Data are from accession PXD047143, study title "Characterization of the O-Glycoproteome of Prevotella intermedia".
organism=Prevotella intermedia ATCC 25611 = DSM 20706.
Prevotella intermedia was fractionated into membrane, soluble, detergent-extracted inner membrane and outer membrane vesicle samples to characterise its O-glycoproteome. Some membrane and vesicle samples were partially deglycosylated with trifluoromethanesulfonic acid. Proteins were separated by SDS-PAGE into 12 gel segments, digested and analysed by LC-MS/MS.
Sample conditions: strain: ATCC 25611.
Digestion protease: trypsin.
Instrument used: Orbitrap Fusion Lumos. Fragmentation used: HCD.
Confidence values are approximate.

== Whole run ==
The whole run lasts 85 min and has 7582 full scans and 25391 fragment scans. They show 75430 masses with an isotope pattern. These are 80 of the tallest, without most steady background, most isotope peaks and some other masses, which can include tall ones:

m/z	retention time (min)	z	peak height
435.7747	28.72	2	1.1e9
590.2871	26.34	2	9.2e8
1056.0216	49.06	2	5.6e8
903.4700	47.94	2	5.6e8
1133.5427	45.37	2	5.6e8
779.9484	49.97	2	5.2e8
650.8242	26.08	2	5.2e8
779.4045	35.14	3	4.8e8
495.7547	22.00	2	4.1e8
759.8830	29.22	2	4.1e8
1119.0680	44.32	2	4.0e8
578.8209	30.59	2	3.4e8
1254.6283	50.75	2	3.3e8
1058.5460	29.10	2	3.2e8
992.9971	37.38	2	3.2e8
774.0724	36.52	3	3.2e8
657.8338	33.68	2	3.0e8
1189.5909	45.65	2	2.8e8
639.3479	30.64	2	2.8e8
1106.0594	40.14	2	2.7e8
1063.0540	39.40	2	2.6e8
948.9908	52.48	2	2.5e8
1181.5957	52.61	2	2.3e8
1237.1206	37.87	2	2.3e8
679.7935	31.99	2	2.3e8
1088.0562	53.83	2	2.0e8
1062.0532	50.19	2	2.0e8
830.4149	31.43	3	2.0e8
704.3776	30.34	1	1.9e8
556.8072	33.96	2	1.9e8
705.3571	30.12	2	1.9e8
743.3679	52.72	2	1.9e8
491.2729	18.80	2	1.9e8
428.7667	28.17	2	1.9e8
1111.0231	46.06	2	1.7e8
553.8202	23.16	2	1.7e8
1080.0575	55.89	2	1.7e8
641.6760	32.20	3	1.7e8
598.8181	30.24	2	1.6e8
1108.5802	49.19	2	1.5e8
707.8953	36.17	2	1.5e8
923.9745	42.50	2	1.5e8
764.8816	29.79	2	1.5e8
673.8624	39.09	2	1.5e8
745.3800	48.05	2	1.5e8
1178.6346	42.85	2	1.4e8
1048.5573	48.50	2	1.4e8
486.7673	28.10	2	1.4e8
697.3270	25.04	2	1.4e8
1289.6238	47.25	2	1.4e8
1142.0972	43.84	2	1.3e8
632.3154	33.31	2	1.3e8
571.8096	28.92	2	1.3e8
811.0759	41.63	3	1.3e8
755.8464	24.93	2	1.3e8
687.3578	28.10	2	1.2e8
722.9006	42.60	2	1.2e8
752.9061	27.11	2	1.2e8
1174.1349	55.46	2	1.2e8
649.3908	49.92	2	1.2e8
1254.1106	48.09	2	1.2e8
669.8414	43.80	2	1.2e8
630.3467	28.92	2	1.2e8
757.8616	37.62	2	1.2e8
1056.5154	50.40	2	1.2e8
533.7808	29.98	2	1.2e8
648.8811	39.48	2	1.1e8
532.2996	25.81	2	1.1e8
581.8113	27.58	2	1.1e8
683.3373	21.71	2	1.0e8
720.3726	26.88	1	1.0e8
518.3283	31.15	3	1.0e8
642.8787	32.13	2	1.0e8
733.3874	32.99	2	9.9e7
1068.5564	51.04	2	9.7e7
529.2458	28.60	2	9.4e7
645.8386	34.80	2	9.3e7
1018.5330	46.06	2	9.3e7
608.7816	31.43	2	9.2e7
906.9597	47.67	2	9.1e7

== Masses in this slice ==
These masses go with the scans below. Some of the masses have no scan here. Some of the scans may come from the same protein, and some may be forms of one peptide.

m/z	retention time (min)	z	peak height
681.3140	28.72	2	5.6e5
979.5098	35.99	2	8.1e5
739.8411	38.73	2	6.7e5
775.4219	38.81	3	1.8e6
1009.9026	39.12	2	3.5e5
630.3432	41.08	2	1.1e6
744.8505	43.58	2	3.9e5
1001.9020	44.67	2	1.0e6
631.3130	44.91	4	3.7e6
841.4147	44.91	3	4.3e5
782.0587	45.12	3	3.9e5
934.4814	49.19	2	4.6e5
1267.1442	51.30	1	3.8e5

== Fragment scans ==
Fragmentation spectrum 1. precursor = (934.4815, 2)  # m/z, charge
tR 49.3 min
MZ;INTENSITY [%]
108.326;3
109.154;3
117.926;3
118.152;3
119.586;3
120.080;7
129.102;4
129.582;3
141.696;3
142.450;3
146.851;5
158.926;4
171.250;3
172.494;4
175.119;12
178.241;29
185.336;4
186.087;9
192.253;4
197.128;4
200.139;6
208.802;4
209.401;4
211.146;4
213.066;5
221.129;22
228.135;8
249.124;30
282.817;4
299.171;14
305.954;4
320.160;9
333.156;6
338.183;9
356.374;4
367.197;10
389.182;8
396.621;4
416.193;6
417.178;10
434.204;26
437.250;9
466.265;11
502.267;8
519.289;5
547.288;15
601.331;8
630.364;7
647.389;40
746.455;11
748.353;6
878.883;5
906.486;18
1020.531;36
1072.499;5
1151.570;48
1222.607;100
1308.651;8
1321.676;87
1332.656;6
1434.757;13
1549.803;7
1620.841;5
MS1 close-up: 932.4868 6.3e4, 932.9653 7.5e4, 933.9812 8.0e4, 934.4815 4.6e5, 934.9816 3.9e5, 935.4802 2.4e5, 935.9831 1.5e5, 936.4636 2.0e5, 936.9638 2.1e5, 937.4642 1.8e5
Peak annotations: 175.119 = y1 +R, 338.183 = y2 +Y, 437.250 = y3 +V, 647.389 = y5 +PI, 746.455 = y6 +V, 906.486 = y7 +C(+57.02), 1020.531 = y8 +N, 1151.570 = y9 +M, 1222.607 = y10 +A, 1321.676 = y11 +V, 1434.757 = y12 +I, 249.124 = b2 +TF, 320.160 = b3 +A, 434.204 = b4 +N, 547.288 = b5 +I, 630.364 = y5-NH3, 416.193 = b4-H2O, 417.178 = b4-NH3, 221.129 = a2, 519.289 = a5, 186.087 = int(AN), 197.128 = int(VP), 200.139 = int(NI-CO), 211.146 = int(PI), 228.135 = int(NI), 299.171 = int(ANI), 333.156 = int(FAN), 120.080 = immonium F
Peptide call: TFANIVAMNC(+57.02)VPIVYR
Certainty: firm
Source protein: 4-alpha-glucanotransferase (CUC04_01375, A0A2G9IEJ7)

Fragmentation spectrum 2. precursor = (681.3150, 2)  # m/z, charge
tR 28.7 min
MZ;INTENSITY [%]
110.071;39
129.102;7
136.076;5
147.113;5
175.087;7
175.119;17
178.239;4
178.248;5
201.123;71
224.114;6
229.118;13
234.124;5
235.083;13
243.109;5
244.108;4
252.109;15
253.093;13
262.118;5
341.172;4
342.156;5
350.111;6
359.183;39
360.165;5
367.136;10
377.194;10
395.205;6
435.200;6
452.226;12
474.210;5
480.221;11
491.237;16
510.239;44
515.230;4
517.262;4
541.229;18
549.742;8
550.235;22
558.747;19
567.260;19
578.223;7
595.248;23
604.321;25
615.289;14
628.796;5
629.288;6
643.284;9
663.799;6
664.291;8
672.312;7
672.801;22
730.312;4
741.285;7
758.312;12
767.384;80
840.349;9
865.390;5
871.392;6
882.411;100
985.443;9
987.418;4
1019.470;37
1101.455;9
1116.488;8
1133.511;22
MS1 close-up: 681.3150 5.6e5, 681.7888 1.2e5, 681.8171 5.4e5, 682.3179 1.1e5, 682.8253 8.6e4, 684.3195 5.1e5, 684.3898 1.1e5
Peak annotations: 175.119 = y1 +R, 377.194 = y2 +W(+15.99), 491.237 = y3 +N, 604.321 = y4 +L, 767.384 = y5 +Y, 882.411 = y6 +D, 1019.470 = y7 +H, 510.239 = y7(2+), 1133.511 = y8 +N, 567.260 = y8(2+), 229.118 = b2 +DI, 480.221 = b4 +NH, 595.248 = b5 +D, 758.312 = b6 +Y, 871.392 = b7 +L, 985.443 = b8 +N, 359.183 = y2-H2O, 360.165 = y2-NH3, 474.210 = y3-NH3, 865.390 = y6-NH3, 1116.488 = y8-NH3, 558.747 = y8-NH3(2+), 615.289 = y9-NH3(2+), 578.223 = b5-NH3, 741.285 = b6-NH3, 201.123 = a2, 452.226 = a4, 730.312 = a6, 672.312 = p-H2O(2+), 672.801 = p-NH3(2+), 224.114 = int(NH-CO), 252.109 = int(NH), 253.093 = int(HD), 367.136 = int(NHD), 110.071 = immonium H, 136.076 = immonium Y
Peptide call: DINHDYLNW(+15.99)R
Certainty: good
Source protein: 4-alpha-glucanotransferase (CUC04_01375, A0A2G9IEJ7)

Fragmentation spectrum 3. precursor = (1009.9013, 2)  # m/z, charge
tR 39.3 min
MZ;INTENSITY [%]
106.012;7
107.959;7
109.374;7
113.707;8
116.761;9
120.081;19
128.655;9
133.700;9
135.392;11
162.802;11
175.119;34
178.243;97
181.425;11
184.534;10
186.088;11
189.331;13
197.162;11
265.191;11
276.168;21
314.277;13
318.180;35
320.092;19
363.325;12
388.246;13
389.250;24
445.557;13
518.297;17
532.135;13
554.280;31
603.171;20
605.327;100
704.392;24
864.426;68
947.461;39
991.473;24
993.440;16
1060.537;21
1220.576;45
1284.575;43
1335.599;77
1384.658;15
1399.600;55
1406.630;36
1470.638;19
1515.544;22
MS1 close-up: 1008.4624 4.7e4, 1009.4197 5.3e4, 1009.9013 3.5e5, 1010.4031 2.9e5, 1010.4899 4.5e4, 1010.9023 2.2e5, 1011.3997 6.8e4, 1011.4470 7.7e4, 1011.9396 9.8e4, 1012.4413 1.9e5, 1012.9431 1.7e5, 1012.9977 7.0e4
Peak annotations: 175.119 = y1 +R, 276.168 = y2 +T, 389.250 = y3 +L, 518.297 = y4 +E, 605.327 = y5 +S, 704.392 = y6 +V, 864.426 = y7 +C(+57.02), 1284.575 = y10 +C(+57.02)IM(+15.99), 1399.600 = y11 +D, 1470.638 = y12 +A, 320.092 = b3 +DGM(+15.99), 947.461 = y8-CH4SO, 993.440 = y8-H2O, 1220.576 = y10-CH4SO, 1335.599 = y11-CH4SO, 532.135 = b5-NH3, 603.171 = b6-NH3, 186.088 = int(NA)
Peptide call: DGM(+15.99)DNADC(+57.02)IM(+15.99)C(+57.02)VSELTR
Certainty: firm
Source protein: 4-alpha-glucanotransferase (CUC04_01375, A0A2G9IEJ7)

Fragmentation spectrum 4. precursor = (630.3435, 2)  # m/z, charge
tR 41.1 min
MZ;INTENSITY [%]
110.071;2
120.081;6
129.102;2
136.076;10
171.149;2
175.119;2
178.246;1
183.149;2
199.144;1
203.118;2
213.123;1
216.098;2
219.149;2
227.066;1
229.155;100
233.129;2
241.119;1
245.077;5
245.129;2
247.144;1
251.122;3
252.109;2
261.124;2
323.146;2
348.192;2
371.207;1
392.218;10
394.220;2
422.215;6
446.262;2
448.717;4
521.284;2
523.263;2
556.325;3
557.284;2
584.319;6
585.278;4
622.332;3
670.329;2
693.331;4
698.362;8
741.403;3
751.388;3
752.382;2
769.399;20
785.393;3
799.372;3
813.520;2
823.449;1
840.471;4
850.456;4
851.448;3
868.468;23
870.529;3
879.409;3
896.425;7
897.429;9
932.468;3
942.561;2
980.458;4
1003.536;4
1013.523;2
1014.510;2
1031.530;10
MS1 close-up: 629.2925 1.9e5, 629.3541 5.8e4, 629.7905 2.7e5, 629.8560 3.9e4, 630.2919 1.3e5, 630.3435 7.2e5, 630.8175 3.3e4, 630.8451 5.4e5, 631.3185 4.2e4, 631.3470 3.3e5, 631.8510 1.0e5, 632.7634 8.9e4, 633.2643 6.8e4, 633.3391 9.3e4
Peak annotations: 229.155 = y2 +PL, 392.218 = y3 +Y, 247.144 = b2 +VF, 348.192 = b3 +T, 584.319 = b5 +VH, 698.362 = b6 +N, 769.399 = b7 +A, 868.468 = b8 +V, 1031.530 = b9 +Y, 751.388 = b7-H2O, 850.456 = b8-H2O, 851.448 = b8-NH3, 1014.510 = b9-NH3, 219.149 = a2, 556.325 = a5, 741.403 = a7, 840.471 = a8, 1003.536 = a9, 233.129 = int(YP-CO), 252.109 = int(HN), 261.124 = int(YP), 323.146 = int(HNA), 422.215 = int(VHNA), 110.071 = immonium H, 120.081 = immonium F, 136.076 = immonium Y
Peptide call: VFTVHNAVYPL
Certainty: firm
Source protein: 4-alpha-glucanotransferase (CUC04_01375, A0A2G9IEJ7)

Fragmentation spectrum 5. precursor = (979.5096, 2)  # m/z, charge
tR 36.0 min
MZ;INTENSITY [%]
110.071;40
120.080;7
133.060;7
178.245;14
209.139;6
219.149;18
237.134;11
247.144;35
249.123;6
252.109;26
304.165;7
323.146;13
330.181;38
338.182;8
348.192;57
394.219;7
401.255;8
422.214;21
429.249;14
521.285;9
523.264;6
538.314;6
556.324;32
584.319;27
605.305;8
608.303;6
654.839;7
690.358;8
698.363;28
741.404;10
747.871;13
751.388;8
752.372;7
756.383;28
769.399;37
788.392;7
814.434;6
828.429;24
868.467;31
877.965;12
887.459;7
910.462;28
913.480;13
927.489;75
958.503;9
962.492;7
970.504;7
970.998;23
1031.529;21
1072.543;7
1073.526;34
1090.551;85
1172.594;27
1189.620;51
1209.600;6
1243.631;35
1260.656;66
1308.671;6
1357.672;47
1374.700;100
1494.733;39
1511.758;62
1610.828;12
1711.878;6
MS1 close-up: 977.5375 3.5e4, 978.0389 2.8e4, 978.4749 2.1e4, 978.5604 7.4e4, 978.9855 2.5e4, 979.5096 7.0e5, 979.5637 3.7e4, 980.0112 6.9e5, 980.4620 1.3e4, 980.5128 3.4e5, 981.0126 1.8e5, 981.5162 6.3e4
Compared with scan 4, the neutral mass is about 698.33 Da heavier. Shared peaks include that scan's b2, b3, b5, b6, b7, b8 and b9. Moved by the same mass: that scan's y2 to 927.489 (y8 here), y3 to 1090.551 (y9 here).
Peak annotations: 133.060 = y1 +N, 927.489 = y8, 1090.551 = y9 +Y, 1189.620 = y10 +V, 1260.656 = y11 +A, 1374.700 = y12 +N, 1511.758 = y13 +H, 756.383 = y13(2+), 1610.828 = y14 +V, 1711.878 = y15 +T, 247.144 = b2 +VF, 348.192 = b3 +T, 584.319 = b5 +VH, 698.363 = b6 +N, 769.399 = b7 +A, 868.467 = b8 +V, 1031.529 = b9 +Y, 828.429 = b14(2+), 877.965 = b15(2+) +V, 913.480 = b16(2+) +A, 910.462 = y8-NH3, 1072.543 = y9-H2O, 1073.526 = y9-NH3, 1172.594 = y10-NH3, 1243.631 = y11-NH3, 1357.672 = y12-NH3, 1494.733 = y13-NH3, 747.871 = y13-NH3(2+), 330.181 = b3-H2O, 429.249 = b4-H2O, 751.388 = b7-H2O, 752.372 = b7-NH3, 219.149 = a2, 556.324 = a5, 741.404 = a7, 970.504 = p-H2O(2+), 970.998 = p-NH3(2+), 209.139 = int(VH-CO), 237.134 = int(VH), 249.123 = int(FT), 252.109 = int(HN), 323.146 = int(HNA), 338.182 = int(TVH), 422.214 = int(VHNA), 110.071 = immonium H, 120.080 = immonium F
Peptide call: VFTVHNAVYPLREEVAN
Certainty: firm
Source protein: 4-alpha-glucanotransferase (CUC04_01375, A0A2G9IEJ7)

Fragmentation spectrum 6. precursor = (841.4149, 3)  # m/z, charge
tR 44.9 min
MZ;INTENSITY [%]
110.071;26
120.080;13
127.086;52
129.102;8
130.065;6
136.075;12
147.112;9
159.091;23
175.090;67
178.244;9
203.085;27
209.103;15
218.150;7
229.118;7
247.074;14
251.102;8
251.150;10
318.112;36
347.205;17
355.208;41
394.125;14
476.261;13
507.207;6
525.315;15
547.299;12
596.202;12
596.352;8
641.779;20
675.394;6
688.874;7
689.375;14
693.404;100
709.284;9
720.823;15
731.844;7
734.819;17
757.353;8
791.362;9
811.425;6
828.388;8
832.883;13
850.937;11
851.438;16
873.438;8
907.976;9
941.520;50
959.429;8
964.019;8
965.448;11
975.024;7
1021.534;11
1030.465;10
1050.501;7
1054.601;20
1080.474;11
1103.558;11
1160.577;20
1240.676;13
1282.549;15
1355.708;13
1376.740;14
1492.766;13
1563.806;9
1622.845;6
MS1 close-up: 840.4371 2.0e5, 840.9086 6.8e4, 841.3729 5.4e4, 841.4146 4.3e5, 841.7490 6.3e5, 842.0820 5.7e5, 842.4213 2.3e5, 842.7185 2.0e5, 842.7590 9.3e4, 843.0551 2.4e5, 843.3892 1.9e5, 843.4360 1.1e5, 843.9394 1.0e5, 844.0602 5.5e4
Peak annotations: 147.112 = y1 +K, 218.150 = y2 +A, 355.208 = y3 +H, 525.315 = y5 +GI, 596.352 = y6 +A, 693.404 = y7 +P, 347.205 = y7(2+), 941.520 = y9 +TF, 1054.601 = y10 +L, 1240.676 = y11 +W, 1355.708 = y12 +D, 1492.766 = y13 +H, 1563.806 = y14 +A, 850.937 = y15(2+) +H, 964.019 = y17(2+) +II, 1021.534 = y18(2+) +D, 1160.577 = y20(2+) +DY, 203.085 = b2 +AM, 318.112 = b3 +D, 596.202 = b5 +YD, 709.284 = b6 +I, 959.429 = b8 +IH, 1030.465 = b9 +A, 1282.549 = b11 +HD, 641.779 = b11(2+), 734.819 = b12(2+) +W, 791.362 = b13(2+) +L, 129.102 = y1-H2O, 832.883 = b14-H2O(2+), 175.090 = a2, 209.103 = int(HA), 229.118 = int(DI), 247.074 = int(MD), 251.150 = int(IH), 394.125 = int(DYD), 476.261 = int(PAGIH), 507.207 = int(DYDI), 547.299 = int(PAGIHA), 110.071 = immonium H, 120.080 = immonium F, 136.075 = immonium Y, 159.091 = immonium W, 851.438 = y15(2+) 13C
Peptide call: AMDYDIIHAHDWLTFPAGIHAK
Certainty: firm
Source protein: 4-alpha-glucanotransferase (CUC04_01375, A0A2G9IEJ7)

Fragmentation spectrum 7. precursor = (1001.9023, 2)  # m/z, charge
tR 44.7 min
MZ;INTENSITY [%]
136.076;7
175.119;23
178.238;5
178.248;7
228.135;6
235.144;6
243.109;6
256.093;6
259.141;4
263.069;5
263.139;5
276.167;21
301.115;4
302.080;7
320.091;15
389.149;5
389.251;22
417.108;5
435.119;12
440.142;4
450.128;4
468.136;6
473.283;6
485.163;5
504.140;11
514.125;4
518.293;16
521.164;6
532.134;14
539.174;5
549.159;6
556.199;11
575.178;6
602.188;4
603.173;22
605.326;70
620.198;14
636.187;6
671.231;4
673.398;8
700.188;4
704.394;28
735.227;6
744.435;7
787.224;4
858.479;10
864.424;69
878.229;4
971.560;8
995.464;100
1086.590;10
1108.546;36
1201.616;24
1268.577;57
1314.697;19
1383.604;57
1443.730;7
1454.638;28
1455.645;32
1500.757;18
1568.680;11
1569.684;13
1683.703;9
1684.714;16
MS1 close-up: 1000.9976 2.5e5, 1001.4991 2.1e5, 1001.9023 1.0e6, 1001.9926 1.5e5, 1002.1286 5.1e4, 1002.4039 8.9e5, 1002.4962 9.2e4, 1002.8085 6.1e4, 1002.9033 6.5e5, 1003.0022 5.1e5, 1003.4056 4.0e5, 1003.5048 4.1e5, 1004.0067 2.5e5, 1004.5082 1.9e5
Against scan 3, the neutral mass is about 16.00 Da lighter. Shared peaks include scan 3's b3, y1, y2, y3, y4, y5, y6 and y7. Moved by the same mass: that scan's y10 to 1268.577, y11 to 1383.604, y12 to 1454.638.
Peak annotations: 175.119 = y1 +R, 276.167 = y2 +T, 389.251 = y3 +L, 518.293 = y4 +E, 605.326 = y5 +S, 704.394 = y6 +V, 864.424 = y7 +C(+57.02), 995.464 = y8 +M, 1108.546 = y9 +I, 1268.577 = y10 +C(+57.02), 1383.604 = y11 +D, 1454.638 = y12 +A, 1568.680 = y13 +N, 1683.703 = y14 +D, 320.091 = b3 +DGM(+15.99), 435.119 = b4 +D, 549.159 = b5 +N, 620.198 = b6 +A, 735.227 = b7 +D, 259.141 = y2-NH3, 256.093 = b3-CH4SO, 302.080 = b3-H2O, 417.108 = b4-H2O, 485.163 = b5-CH4SO, 532.134 = b5-NH3, 556.199 = b6-CH4SO, 602.188 = b6-H2O, 603.173 = b6-NH3, 671.231 = b7-CH4SO, 878.229 = b8-NH3, 521.164 = a5, 263.069 = int(M(+15.99)D), 301.115 = int(DNA), 389.149 = int(DC(+57.02)I), 1455.645 = y12 13C, 1569.684 = y13 13C, 1684.714 = y14 13C
Peptide call: DGM(+15.99)DNADC(+57.02)IMC(+57.02)VSELTR
Certainty: firm
Source protein: 4-alpha-glucanotransferase (CUC04_01375, A0A2G9IEJ7)

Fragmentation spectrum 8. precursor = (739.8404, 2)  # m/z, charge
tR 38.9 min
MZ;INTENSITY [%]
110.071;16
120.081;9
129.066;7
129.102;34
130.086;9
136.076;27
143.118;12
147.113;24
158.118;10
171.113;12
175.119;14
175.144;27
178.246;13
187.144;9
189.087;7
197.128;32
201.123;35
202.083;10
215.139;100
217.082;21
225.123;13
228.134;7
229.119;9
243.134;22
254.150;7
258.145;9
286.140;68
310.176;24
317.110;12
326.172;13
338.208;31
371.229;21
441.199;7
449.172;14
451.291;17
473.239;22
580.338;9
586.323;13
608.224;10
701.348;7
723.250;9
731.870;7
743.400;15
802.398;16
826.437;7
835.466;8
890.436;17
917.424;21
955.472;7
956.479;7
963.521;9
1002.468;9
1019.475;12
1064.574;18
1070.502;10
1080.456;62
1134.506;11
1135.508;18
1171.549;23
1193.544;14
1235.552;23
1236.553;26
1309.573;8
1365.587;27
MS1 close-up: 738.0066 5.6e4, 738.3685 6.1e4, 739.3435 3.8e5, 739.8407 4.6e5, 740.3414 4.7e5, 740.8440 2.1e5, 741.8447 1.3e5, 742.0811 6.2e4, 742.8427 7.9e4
Peak annotations: 147.113 = y1 +K, 310.176 = y2 +Y, 473.239 = y3 +Y, 586.323 = y4 +L, 701.348 = y5 +D, 802.398 = y6 +T, 917.424 = y7 +D, 1080.456 = y8 +M(+31.99), 1193.544 = y9 +I, 1365.587 = y11 +GD, 171.113 = b2 +LG, 286.140 = b3 +D, 129.102 = y1-H2O, 130.086 = y1-NH3, 143.118 = a2, 258.145 = a3, 449.172 = int(GDIM(+31.99)), 136.076 = immonium Y
Peptide call: LGDIM(+31.99)DTDLYYK
Certainty: good
Source protein: 4-alpha-glucanotransferase (CUC04_01375, A0A2G9IEJ7)

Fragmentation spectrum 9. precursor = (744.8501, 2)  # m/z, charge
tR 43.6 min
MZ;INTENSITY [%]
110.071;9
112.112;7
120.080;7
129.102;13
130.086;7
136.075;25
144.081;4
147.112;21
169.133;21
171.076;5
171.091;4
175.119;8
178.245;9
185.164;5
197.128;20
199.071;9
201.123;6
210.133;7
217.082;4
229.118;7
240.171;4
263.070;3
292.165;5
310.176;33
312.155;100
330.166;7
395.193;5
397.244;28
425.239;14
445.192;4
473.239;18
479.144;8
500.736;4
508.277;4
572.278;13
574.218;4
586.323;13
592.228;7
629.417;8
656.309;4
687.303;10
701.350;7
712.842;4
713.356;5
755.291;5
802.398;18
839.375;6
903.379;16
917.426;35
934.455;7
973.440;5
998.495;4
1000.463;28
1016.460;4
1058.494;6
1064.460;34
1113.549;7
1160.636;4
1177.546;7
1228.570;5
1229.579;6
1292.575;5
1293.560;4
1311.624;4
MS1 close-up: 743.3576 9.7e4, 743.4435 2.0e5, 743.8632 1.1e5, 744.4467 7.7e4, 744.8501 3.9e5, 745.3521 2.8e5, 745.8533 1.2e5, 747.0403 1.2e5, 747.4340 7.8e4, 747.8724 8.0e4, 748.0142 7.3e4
Compared with scan 8, the neutral mass is about 10.02 Da heavier. Recurring here: that scan's y1, y2, y3, y4, y5, y6 and y7.
Peak annotations: 147.112 = y1 +K, 310.176 = y2 +Y, 473.239 = y3 +Y, 586.323 = y4 +L, 701.350 = y5 +D, 802.398 = y6 +T, 917.426 = y7 +D, 1064.460 = y8 +M(+15.99), 1177.546 = y9 +I, 1292.575 = y10 +D, 197.128 = b2 +(+26.02)-LG, 312.155 = b3 +D, 425.239 = b4 +I, 572.278 = b5 +M(+15.99), 687.303 = b6 +D, 903.379 = b8 +TD, 1016.460 = b9 +L, 129.102 = y1-H2O, 130.086 = y1-NH3, 292.165 = y2-H2O, 1000.463 = y8-CH4SO, 1113.549 = y9-CH4SO, 1228.570 = y10-CH4SO, 508.277 = b5-CH4SO, 839.375 = b8-CH4SO, 112.112 = a1, 169.133 = a2, 397.244 = a4, 199.071 = int(DT-H2O), 201.123 = int(DI-CO), 217.082 = int(DT), 229.118 = int(DI), 263.070 = int(M(+15.99)D), 330.166 = int(TDL), 445.192 = int(DTDL), 479.144 = int(M(+15.99)DTD), 136.075 = immonium Y, 1229.579 = y10-CH4SO 13C
Peptide call: (+26.02)-LGDIM(+15.99)DTDLYYK
Certainty: good
Source protein: 4-alpha-glucanotransferase (CUC04_01375, A0A2G9IEJ7)

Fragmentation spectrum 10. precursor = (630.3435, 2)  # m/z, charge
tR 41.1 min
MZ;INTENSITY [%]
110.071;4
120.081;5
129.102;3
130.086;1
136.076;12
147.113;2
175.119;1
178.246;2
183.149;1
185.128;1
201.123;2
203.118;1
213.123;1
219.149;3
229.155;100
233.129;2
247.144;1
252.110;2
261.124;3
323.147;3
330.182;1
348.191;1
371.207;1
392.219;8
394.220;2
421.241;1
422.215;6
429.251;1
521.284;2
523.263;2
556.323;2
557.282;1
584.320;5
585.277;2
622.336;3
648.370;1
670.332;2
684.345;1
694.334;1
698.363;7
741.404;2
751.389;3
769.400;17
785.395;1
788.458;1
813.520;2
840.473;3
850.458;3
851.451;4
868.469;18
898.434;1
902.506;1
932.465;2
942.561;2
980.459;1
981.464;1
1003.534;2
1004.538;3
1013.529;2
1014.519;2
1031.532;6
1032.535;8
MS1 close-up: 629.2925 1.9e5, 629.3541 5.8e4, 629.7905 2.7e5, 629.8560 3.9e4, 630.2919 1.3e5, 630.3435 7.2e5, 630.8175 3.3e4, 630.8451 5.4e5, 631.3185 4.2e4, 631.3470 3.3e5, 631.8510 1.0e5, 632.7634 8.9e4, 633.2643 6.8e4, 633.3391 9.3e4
The same precursor as scan 4 and at about the same time. The peaks in common include scan 4's b3, b5, b6, b7, b8, b9, y2 and y3.
Peak annotations: 229.155 = y2 +PL, 392.219 = y3 +Y, 247.144 = b2 +VF, 348.191 = b3 +T, 584.320 = b5 +VH, 698.363 = b6 +N, 769.400 = b7 +A, 868.469 = b8 +V, 1031.532 = b9 +Y, 330.182 = b3-H2O, 429.251 = b4-H2O, 751.389 = b7-H2O, 850.458 = b8-H2O, 219.149 = a2, 556.323 = a5, 741.404 = a7, 840.473 = a8, 1003.534 = a9, 201.123 = int(TV), 233.129 = int(YP-CO), 252.110 = int(HN), 261.124 = int(YP), 323.147 = int(HNA), 422.215 = int(VHNA), 110.071 = immonium H, 120.081 = immonium F, 136.076 = immonium Y, 1032.535 = b9 13C
Peptide call: VFTVHNAVYPL
Certainty: firm
Source protein: 4-alpha-glucanotransferase (CUC04_01375, A0A2G9IEJ7)

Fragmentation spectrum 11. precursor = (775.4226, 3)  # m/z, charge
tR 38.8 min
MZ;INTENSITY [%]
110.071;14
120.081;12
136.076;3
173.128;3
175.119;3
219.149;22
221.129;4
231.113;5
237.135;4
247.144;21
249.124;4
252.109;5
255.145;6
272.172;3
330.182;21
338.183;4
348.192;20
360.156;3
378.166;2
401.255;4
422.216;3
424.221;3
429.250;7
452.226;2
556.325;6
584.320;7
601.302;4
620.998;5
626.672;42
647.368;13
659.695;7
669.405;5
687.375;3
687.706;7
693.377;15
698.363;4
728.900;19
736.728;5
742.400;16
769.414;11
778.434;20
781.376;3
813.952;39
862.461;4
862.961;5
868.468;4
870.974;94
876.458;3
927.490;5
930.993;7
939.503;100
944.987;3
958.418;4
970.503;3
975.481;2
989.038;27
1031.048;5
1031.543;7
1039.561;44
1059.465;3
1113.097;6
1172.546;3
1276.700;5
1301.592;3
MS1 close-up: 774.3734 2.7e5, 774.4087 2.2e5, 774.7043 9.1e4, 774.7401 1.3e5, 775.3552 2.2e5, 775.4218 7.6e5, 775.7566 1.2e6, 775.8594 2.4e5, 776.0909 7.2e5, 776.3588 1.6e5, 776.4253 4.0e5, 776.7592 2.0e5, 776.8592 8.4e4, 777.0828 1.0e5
Compared with scan 5, this peptide measures about 366.24 Da heavier. Recurring here: that scan's b2, b3, b5, b6 and b8. Moved by the same mass, divided by the ion's charge: that scan's y13(2+) to 939.503 (y16(2+) here).
Peak annotations: 175.119 = y1 +R, 272.172 = y2 +P, 669.405 = y6, 927.490 = y8 +EE, 647.368 = y11(2+) +PLR, 728.900 = y12(2+) +Y, 778.434 = y13(2+) +V, 813.952 = y14(2+) +A, 870.974 = y15(2+) +N, 939.503 = y16(2+) +H, 989.038 = y17(2+) +V, 659.695 = y17(3+), 1039.561 = y18(2+) +T, 693.377 = y18(3+), 1113.097 = y19(2+) +F, 742.400 = y19(3+), 247.144 = b2 +VF, 348.192 = b3 +T, 584.320 = b5 +VH, 698.363 = b6 +N, 868.468 = b8 +AV, 970.503 = b17(2+), 255.145 = y2-NH3, 1276.700 = y11-NH3, 862.461 = y15-NH3(2+), 930.993 = y16-NH3(2+), 1031.048 = y18-NH3(2+), 330.182 = b3-H2O, 429.250 = b4-H2O, 219.149 = a2, 556.325 = a5, 221.129 = int(FT-CO), 231.113 = int(FT-H2O), 237.135 = int(VH), 249.124 = int(FT), 252.109 = int(HN), 338.183 = int(TVH), 422.216 = int(VHNA), 452.226 = int(TVHN), 110.071 = immonium H, 120.081 = immonium F, 136.076 = immonium Y, 862.961 = y15-NH3(2+) 13C, 1031.543 = y18-NH3(2+) 13C
Peptide call: VFTVHNAVYPLREEVANLPR
Certainty: firm
Source protein: 4-alpha-glucanotransferase (CUC04_01375, A0A2G9IEJ7)

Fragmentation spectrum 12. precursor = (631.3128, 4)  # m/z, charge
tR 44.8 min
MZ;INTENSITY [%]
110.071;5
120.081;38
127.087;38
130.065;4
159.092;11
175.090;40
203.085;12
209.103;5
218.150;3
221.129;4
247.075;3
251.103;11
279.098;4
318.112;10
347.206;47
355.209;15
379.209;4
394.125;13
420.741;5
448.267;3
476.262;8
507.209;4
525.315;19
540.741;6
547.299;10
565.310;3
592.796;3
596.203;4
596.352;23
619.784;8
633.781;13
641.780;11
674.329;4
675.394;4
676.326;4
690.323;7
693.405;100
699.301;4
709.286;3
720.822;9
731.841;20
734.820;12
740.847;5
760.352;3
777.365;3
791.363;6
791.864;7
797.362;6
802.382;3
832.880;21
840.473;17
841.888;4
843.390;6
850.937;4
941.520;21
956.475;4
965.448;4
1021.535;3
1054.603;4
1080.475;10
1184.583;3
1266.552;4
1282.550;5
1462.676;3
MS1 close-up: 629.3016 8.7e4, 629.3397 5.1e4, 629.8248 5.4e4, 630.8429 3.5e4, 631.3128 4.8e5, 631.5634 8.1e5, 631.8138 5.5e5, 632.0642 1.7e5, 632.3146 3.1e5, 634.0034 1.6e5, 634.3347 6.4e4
Same neutral mass as scan 6, in a different charge state and at about the same time. Recurring here: that scan's y5, y6, y7, y7(2+), y9, y10, y15(2+) and y18(2+).
Peak annotations: 218.150 = y2 +AK, 355.209 = y3 +H, 525.315 = y5 +GI, 596.352 = y6 +A, 693.405 = y7 +P, 347.206 = y7(2+), 840.473 = y8 +F, 420.741 = y8(2+), 941.520 = y9 +T, 1054.603 = y10 +L, 850.937 = y15(2+), 1021.535 = y18(2+) +DII, 203.085 = b2 +AM, 318.112 = b3 +D, 596.203 = b5 +YD, 709.286 = b6 +I, 1282.550 = b11, 641.780 = b11(2+), 734.820 = b12(2+) +W, 791.363 = b13(2+) +L, 841.888 = b14(2+) +T, 832.880 = b14-H2O(2+), 175.090 = a2, 209.103 = int(HA), 247.075 = int(MD), 251.103 = int(DY-CO), 279.098 = int(DY), 379.209 = int(AGIH), 394.125 = int(DYD), 476.262 = int(PAGIH), 507.209 = int(DYDI), 547.299 = int(PAGIHA), 110.071 = immonium H, 120.081 = immonium F, 159.092 = immonium W, 791.864 = b13(2+) 13C
Peptide call: AMDYDIIHAHDWLTFPAGIHAK
Certainty: firm
Source protein: 4-alpha-glucanotransferase (CUC04_01375, A0A2G9IEJ7)

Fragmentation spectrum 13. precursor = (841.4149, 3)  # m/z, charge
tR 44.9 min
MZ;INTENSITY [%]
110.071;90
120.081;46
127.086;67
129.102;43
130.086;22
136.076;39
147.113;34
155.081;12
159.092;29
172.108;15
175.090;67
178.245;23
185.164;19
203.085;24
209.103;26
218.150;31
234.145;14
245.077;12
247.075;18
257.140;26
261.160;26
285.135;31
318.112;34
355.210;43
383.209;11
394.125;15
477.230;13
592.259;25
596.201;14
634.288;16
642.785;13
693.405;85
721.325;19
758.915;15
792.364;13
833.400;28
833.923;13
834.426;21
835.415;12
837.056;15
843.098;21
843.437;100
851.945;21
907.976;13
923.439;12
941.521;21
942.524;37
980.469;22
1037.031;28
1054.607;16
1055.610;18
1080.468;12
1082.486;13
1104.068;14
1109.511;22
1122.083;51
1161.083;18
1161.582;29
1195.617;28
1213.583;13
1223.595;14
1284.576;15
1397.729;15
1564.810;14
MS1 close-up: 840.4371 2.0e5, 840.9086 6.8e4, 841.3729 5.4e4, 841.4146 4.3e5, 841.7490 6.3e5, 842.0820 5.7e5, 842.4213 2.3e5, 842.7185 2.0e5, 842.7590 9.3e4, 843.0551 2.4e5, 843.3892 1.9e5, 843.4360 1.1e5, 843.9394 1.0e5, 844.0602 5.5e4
The same precursor as scan 6 and at about the same time. The peaks in common include that scan's b3, b5, y1, y2, y3, y7, y9 and y10.
Peak annotations: 147.113 = y1 +K, 218.150 = y2 +A, 355.210 = y3 +H, 693.405 = y7, 941.521 = y9 +TF, 1054.607 = y10 +L, 203.085 = b2 +AM, 318.112 = b3 +D, 596.201 = b5 +YD, 129.102 = y1-H2O, 130.086 = y1-NH3, 175.090 = a2, 835.415 = p-H2O(3+), 394.125 = int(DYD), 110.071 = immonium H, 120.081 = immonium F, 136.076 = immonium Y, 159.092 = immonium W, 1055.610 = y10 13C
Peptide call: AMDYDIIHAHDWLTFPAGIHAK
Certainty: good
Source protein: 4-alpha-glucanotransferase (CUC04_01375, A0A2G9IEJ7)

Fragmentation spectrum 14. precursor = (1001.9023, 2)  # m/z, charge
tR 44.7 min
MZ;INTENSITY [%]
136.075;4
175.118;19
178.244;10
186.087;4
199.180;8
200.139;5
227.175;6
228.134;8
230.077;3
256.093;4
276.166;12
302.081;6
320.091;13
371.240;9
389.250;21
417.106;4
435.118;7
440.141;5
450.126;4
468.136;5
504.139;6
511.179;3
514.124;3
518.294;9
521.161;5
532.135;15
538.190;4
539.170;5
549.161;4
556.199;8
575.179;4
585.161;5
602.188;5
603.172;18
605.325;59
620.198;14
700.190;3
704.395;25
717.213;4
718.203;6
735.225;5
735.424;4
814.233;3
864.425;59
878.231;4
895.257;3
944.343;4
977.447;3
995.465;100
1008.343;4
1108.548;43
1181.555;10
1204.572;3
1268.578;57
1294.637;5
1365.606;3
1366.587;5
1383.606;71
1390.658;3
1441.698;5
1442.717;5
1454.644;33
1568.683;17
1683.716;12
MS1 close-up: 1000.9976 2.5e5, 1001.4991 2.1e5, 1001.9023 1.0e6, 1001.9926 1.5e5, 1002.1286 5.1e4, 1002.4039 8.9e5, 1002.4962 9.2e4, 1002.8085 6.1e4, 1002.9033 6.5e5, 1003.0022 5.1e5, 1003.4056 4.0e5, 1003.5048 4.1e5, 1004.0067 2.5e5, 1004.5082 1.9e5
The same precursor as scan 7 and at about the same time. The peaks in common include scan 7's y7, y8, y9, y10, y11, y12, y13 and y14.
Peak annotations: 175.118 = y1 +R, 276.166 = y2 +T, 389.250 = y3 +L, 518.294 = y4 +E, 605.325 = y5 +S, 704.395 = y6 +V, 864.425 = y7 +C(+57.02), 995.465 = y8 +M, 1108.548 = y9 +I, 1268.578 = y10 +C(+57.02), 1383.606 = y11 +D, 1454.644 = y12 +A, 1568.683 = y13 +N, 1683.716 = y14 +D, 320.091 = b3 +DGM(+15.99), 435.118 = b4 +D, 549.161 = b5 +N, 620.198 = b6 +A, 735.225 = b7 +D, 895.257 = b8 +C(+57.02), 1008.343 = b9 +I, 371.240 = y3-H2O, 977.447 = y8-H2O, 1365.606 = y11-H2O, 1366.587 = y11-NH3, 256.093 = b3-CH4SO, 302.081 = b3-H2O, 417.106 = b4-H2O, 532.135 = b5-NH3, 556.199 = b6-CH4SO, 602.188 = b6-H2O, 603.172 = b6-NH3, 717.213 = b7-H2O, 718.203 = b7-NH3, 878.231 = b8-NH3, 944.343 = b9-CH4SO, 186.087 = int(NA), 230.077 = int(DN)
Peptide call: DGM(+15.99)DNADC(+57.02)IMC(+57.02)VSELTR
Certainty: firm
Source protein: 4-alpha-glucanotransferase (CUC04_01375, A0A2G9IEJ7)

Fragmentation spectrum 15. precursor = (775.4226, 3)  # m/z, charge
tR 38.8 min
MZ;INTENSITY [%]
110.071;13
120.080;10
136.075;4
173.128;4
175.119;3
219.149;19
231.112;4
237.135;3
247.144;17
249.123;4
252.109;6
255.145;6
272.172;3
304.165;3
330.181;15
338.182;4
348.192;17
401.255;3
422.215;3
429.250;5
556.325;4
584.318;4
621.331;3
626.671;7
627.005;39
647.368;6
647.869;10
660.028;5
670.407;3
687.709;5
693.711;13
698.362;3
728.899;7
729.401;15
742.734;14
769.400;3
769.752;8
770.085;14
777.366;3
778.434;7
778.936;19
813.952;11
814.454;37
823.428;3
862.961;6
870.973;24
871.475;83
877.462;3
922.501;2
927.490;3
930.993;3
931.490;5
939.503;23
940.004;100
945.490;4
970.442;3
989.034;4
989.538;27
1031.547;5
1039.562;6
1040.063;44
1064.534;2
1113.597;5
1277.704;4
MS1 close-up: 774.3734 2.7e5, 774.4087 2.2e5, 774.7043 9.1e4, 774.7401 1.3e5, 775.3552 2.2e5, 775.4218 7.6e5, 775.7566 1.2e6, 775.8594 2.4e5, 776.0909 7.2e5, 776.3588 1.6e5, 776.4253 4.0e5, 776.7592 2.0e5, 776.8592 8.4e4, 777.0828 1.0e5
Same precursor as scan 11 and at about the same time. Shared peaks include that scan's y11(2+), y12(2+), y13(2+), y14(2+), y15(2+), y16(2+), y17(2+) and y18(2+).
Peak annotations: 175.119 = y1 +R, 272.172 = y2 +P, 927.490 = y8, 647.368 = y11(2+) +PLR, 728.899 = y12(2+) +Y, 778.434 = y13(2+) +V, 813.952 = y14(2+) +A, 870.973 = y15(2+) +N, 939.503 = y16(2+) +H, 989.034 = y17(2+) +V, 1039.562 = y18(2+) +T, 247.144 = b2 +VF, 348.192 = b3 +T, 584.318 = b5 +VH, 698.362 = b6 +N, 769.400 = b7 +A, 621.331 = b11(2+), 255.145 = y2-NH3, 930.993 = y16-NH3(2+), 330.181 = b3-H2O, 429.250 = b4-H2O, 219.149 = a2, 556.325 = a5, 769.752 = p-NH3(3+), 338.182 = int(TVH), 422.215 = int(VHNA), 110.071 = immonium H, 120.080 = immonium F, 136.075 = immonium Y, 770.085 = p-NH3(3+) 13C, 931.490 = y16-NH3(2+) 13C
Peptide call: VFTVHNAVYPLREEVANLPR
Certainty: firm
Source protein: 4-alpha-glucanotransferase (CUC04_01375, A0A2G9IEJ7)

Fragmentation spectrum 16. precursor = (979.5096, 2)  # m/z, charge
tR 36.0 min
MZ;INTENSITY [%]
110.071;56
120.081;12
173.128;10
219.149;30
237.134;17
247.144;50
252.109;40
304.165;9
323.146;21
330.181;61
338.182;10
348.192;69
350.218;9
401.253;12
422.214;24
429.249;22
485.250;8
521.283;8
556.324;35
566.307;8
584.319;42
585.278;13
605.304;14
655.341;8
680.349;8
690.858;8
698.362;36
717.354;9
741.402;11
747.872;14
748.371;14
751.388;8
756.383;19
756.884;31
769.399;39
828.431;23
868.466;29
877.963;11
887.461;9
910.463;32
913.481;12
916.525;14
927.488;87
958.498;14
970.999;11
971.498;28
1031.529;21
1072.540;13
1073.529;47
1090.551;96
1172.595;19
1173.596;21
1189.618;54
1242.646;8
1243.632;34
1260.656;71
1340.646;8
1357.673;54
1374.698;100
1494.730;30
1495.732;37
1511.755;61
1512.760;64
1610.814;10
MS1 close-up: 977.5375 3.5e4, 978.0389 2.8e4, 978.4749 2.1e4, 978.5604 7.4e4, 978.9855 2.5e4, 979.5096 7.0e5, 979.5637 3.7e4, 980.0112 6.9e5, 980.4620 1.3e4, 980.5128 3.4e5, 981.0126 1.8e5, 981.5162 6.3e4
Same precursor as scan 5 and at about the same time. The peaks in common include that scan's y8, y9, y10, y11, y12, y13, y13(2+) and y14.
Peak annotations: 717.354 = y6, 927.488 = y8 +PL, 1090.551 = y9 +Y, 1189.618 = y10 +V, 1260.656 = y11 +A, 1374.698 = y12 +N, 1511.755 = y13 +H, 756.383 = y13(2+), 1610.814 = y14 +V, 247.144 = b2 +VF, 348.192 = b3 +T, 584.319 = b5 +VH, 698.362 = b6 +N, 769.399 = b7 +A, 868.466 = b8 +V, 1031.529 = b9 +Y, 828.431 = b14(2+), 877.963 = b15(2+) +V, 913.481 = b16(2+) +A, 910.463 = y8-NH3, 1072.540 = y9-H2O, 1073.529 = y9-NH3, 1172.595 = y10-NH3, 1242.646 = y11-H2O, 1243.632 = y11-NH3, 1357.673 = y12-NH3, 1494.730 = y13-NH3, 747.872 = y13-NH3(2+), 330.181 = b3-H2O, 429.249 = b4-H2O, 566.307 = b5-H2O, 680.349 = b6-H2O, 751.388 = b7-H2O, 219.149 = a2, 556.324 = a5, 741.402 = a7, 970.999 = p-NH3(2+), 237.134 = int(VH), 252.109 = int(HN), 323.146 = int(HNA), 338.182 = int(TVH), 422.214 = int(VHNA), 485.250 = int(FTVH), 110.071 = immonium H, 120.081 = immonium F, 748.371 = y13-NH3(2+) 13C, 756.884 = y13(2+) 13C, 1173.596 = y10-NH3 13C, 1495.732 = y13-NH3 13C, 1512.760 = y13 13C
Peptide call: VFTVHNAVYPLREEVAN
Certainty: firm
Source protein: 4-alpha-glucanotransferase (CUC04_01375, A0A2G9IEJ7)

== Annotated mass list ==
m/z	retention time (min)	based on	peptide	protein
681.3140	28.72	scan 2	DINHDYLNW(+15.99)R	4-alpha-glucanotransferase (A0A2G9IEJ7)
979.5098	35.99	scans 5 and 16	VFTVHNAVYPLREEVAN	4-alpha-glucanotransferase (A0A2G9IEJ7)
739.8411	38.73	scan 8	LGDIM(+31.99)DTDLYYK	4-alpha-glucanotransferase (A0A2G9IEJ7)
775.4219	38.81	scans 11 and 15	VFTVHNAVYPLREEVANLPR	4-alpha-glucanotransferase (A0A2G9IEJ7)
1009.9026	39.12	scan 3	DGM(+15.99)DNADC(+57.02)IM(+15.99)C(+57.02)VSELTR	4-alpha-glucanotransferase (A0A2G9IEJ7)
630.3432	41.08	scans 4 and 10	VFTVHNAVYPL	4-alpha-glucanotransferase (A0A2G9IEJ7)
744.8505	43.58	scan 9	(+26.02)-LGDIM(+15.99)DTDLYYK	4-alpha-glucanotransferase (A0A2G9IEJ7)
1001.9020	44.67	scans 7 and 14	DGM(+15.99)DNADC(+57.02)IMC(+57.02)VSELTR	4-alpha-glucanotransferase (A0A2G9IEJ7)
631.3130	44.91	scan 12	AMDYDIIHAHDWLTFPAGIHAK	4-alpha-glucanotransferase (A0A2G9IEJ7)
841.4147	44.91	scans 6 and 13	AMDYDIIHAHDWLTFPAGIHAK	4-alpha-glucanotransferase (A0A2G9IEJ7)
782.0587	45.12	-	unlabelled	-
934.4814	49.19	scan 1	TFANIVAMNC(+57.02)VPIVYR	4-alpha-glucanotransferase (A0A2G9IEJ7)
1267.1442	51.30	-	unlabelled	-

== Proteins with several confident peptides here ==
- Scans 1, 2, 3, 4, 5, 6, 7, 8, 9, 10, 11, 12, 13, 14, 15 and 16: 8 peptides of 4-alpha-glucanotransferase (CUC04_01375, A0A2G9IEJ7). These scans cover residues 51-88, 135-156, 189-205 and 219-238 of its 423 residues.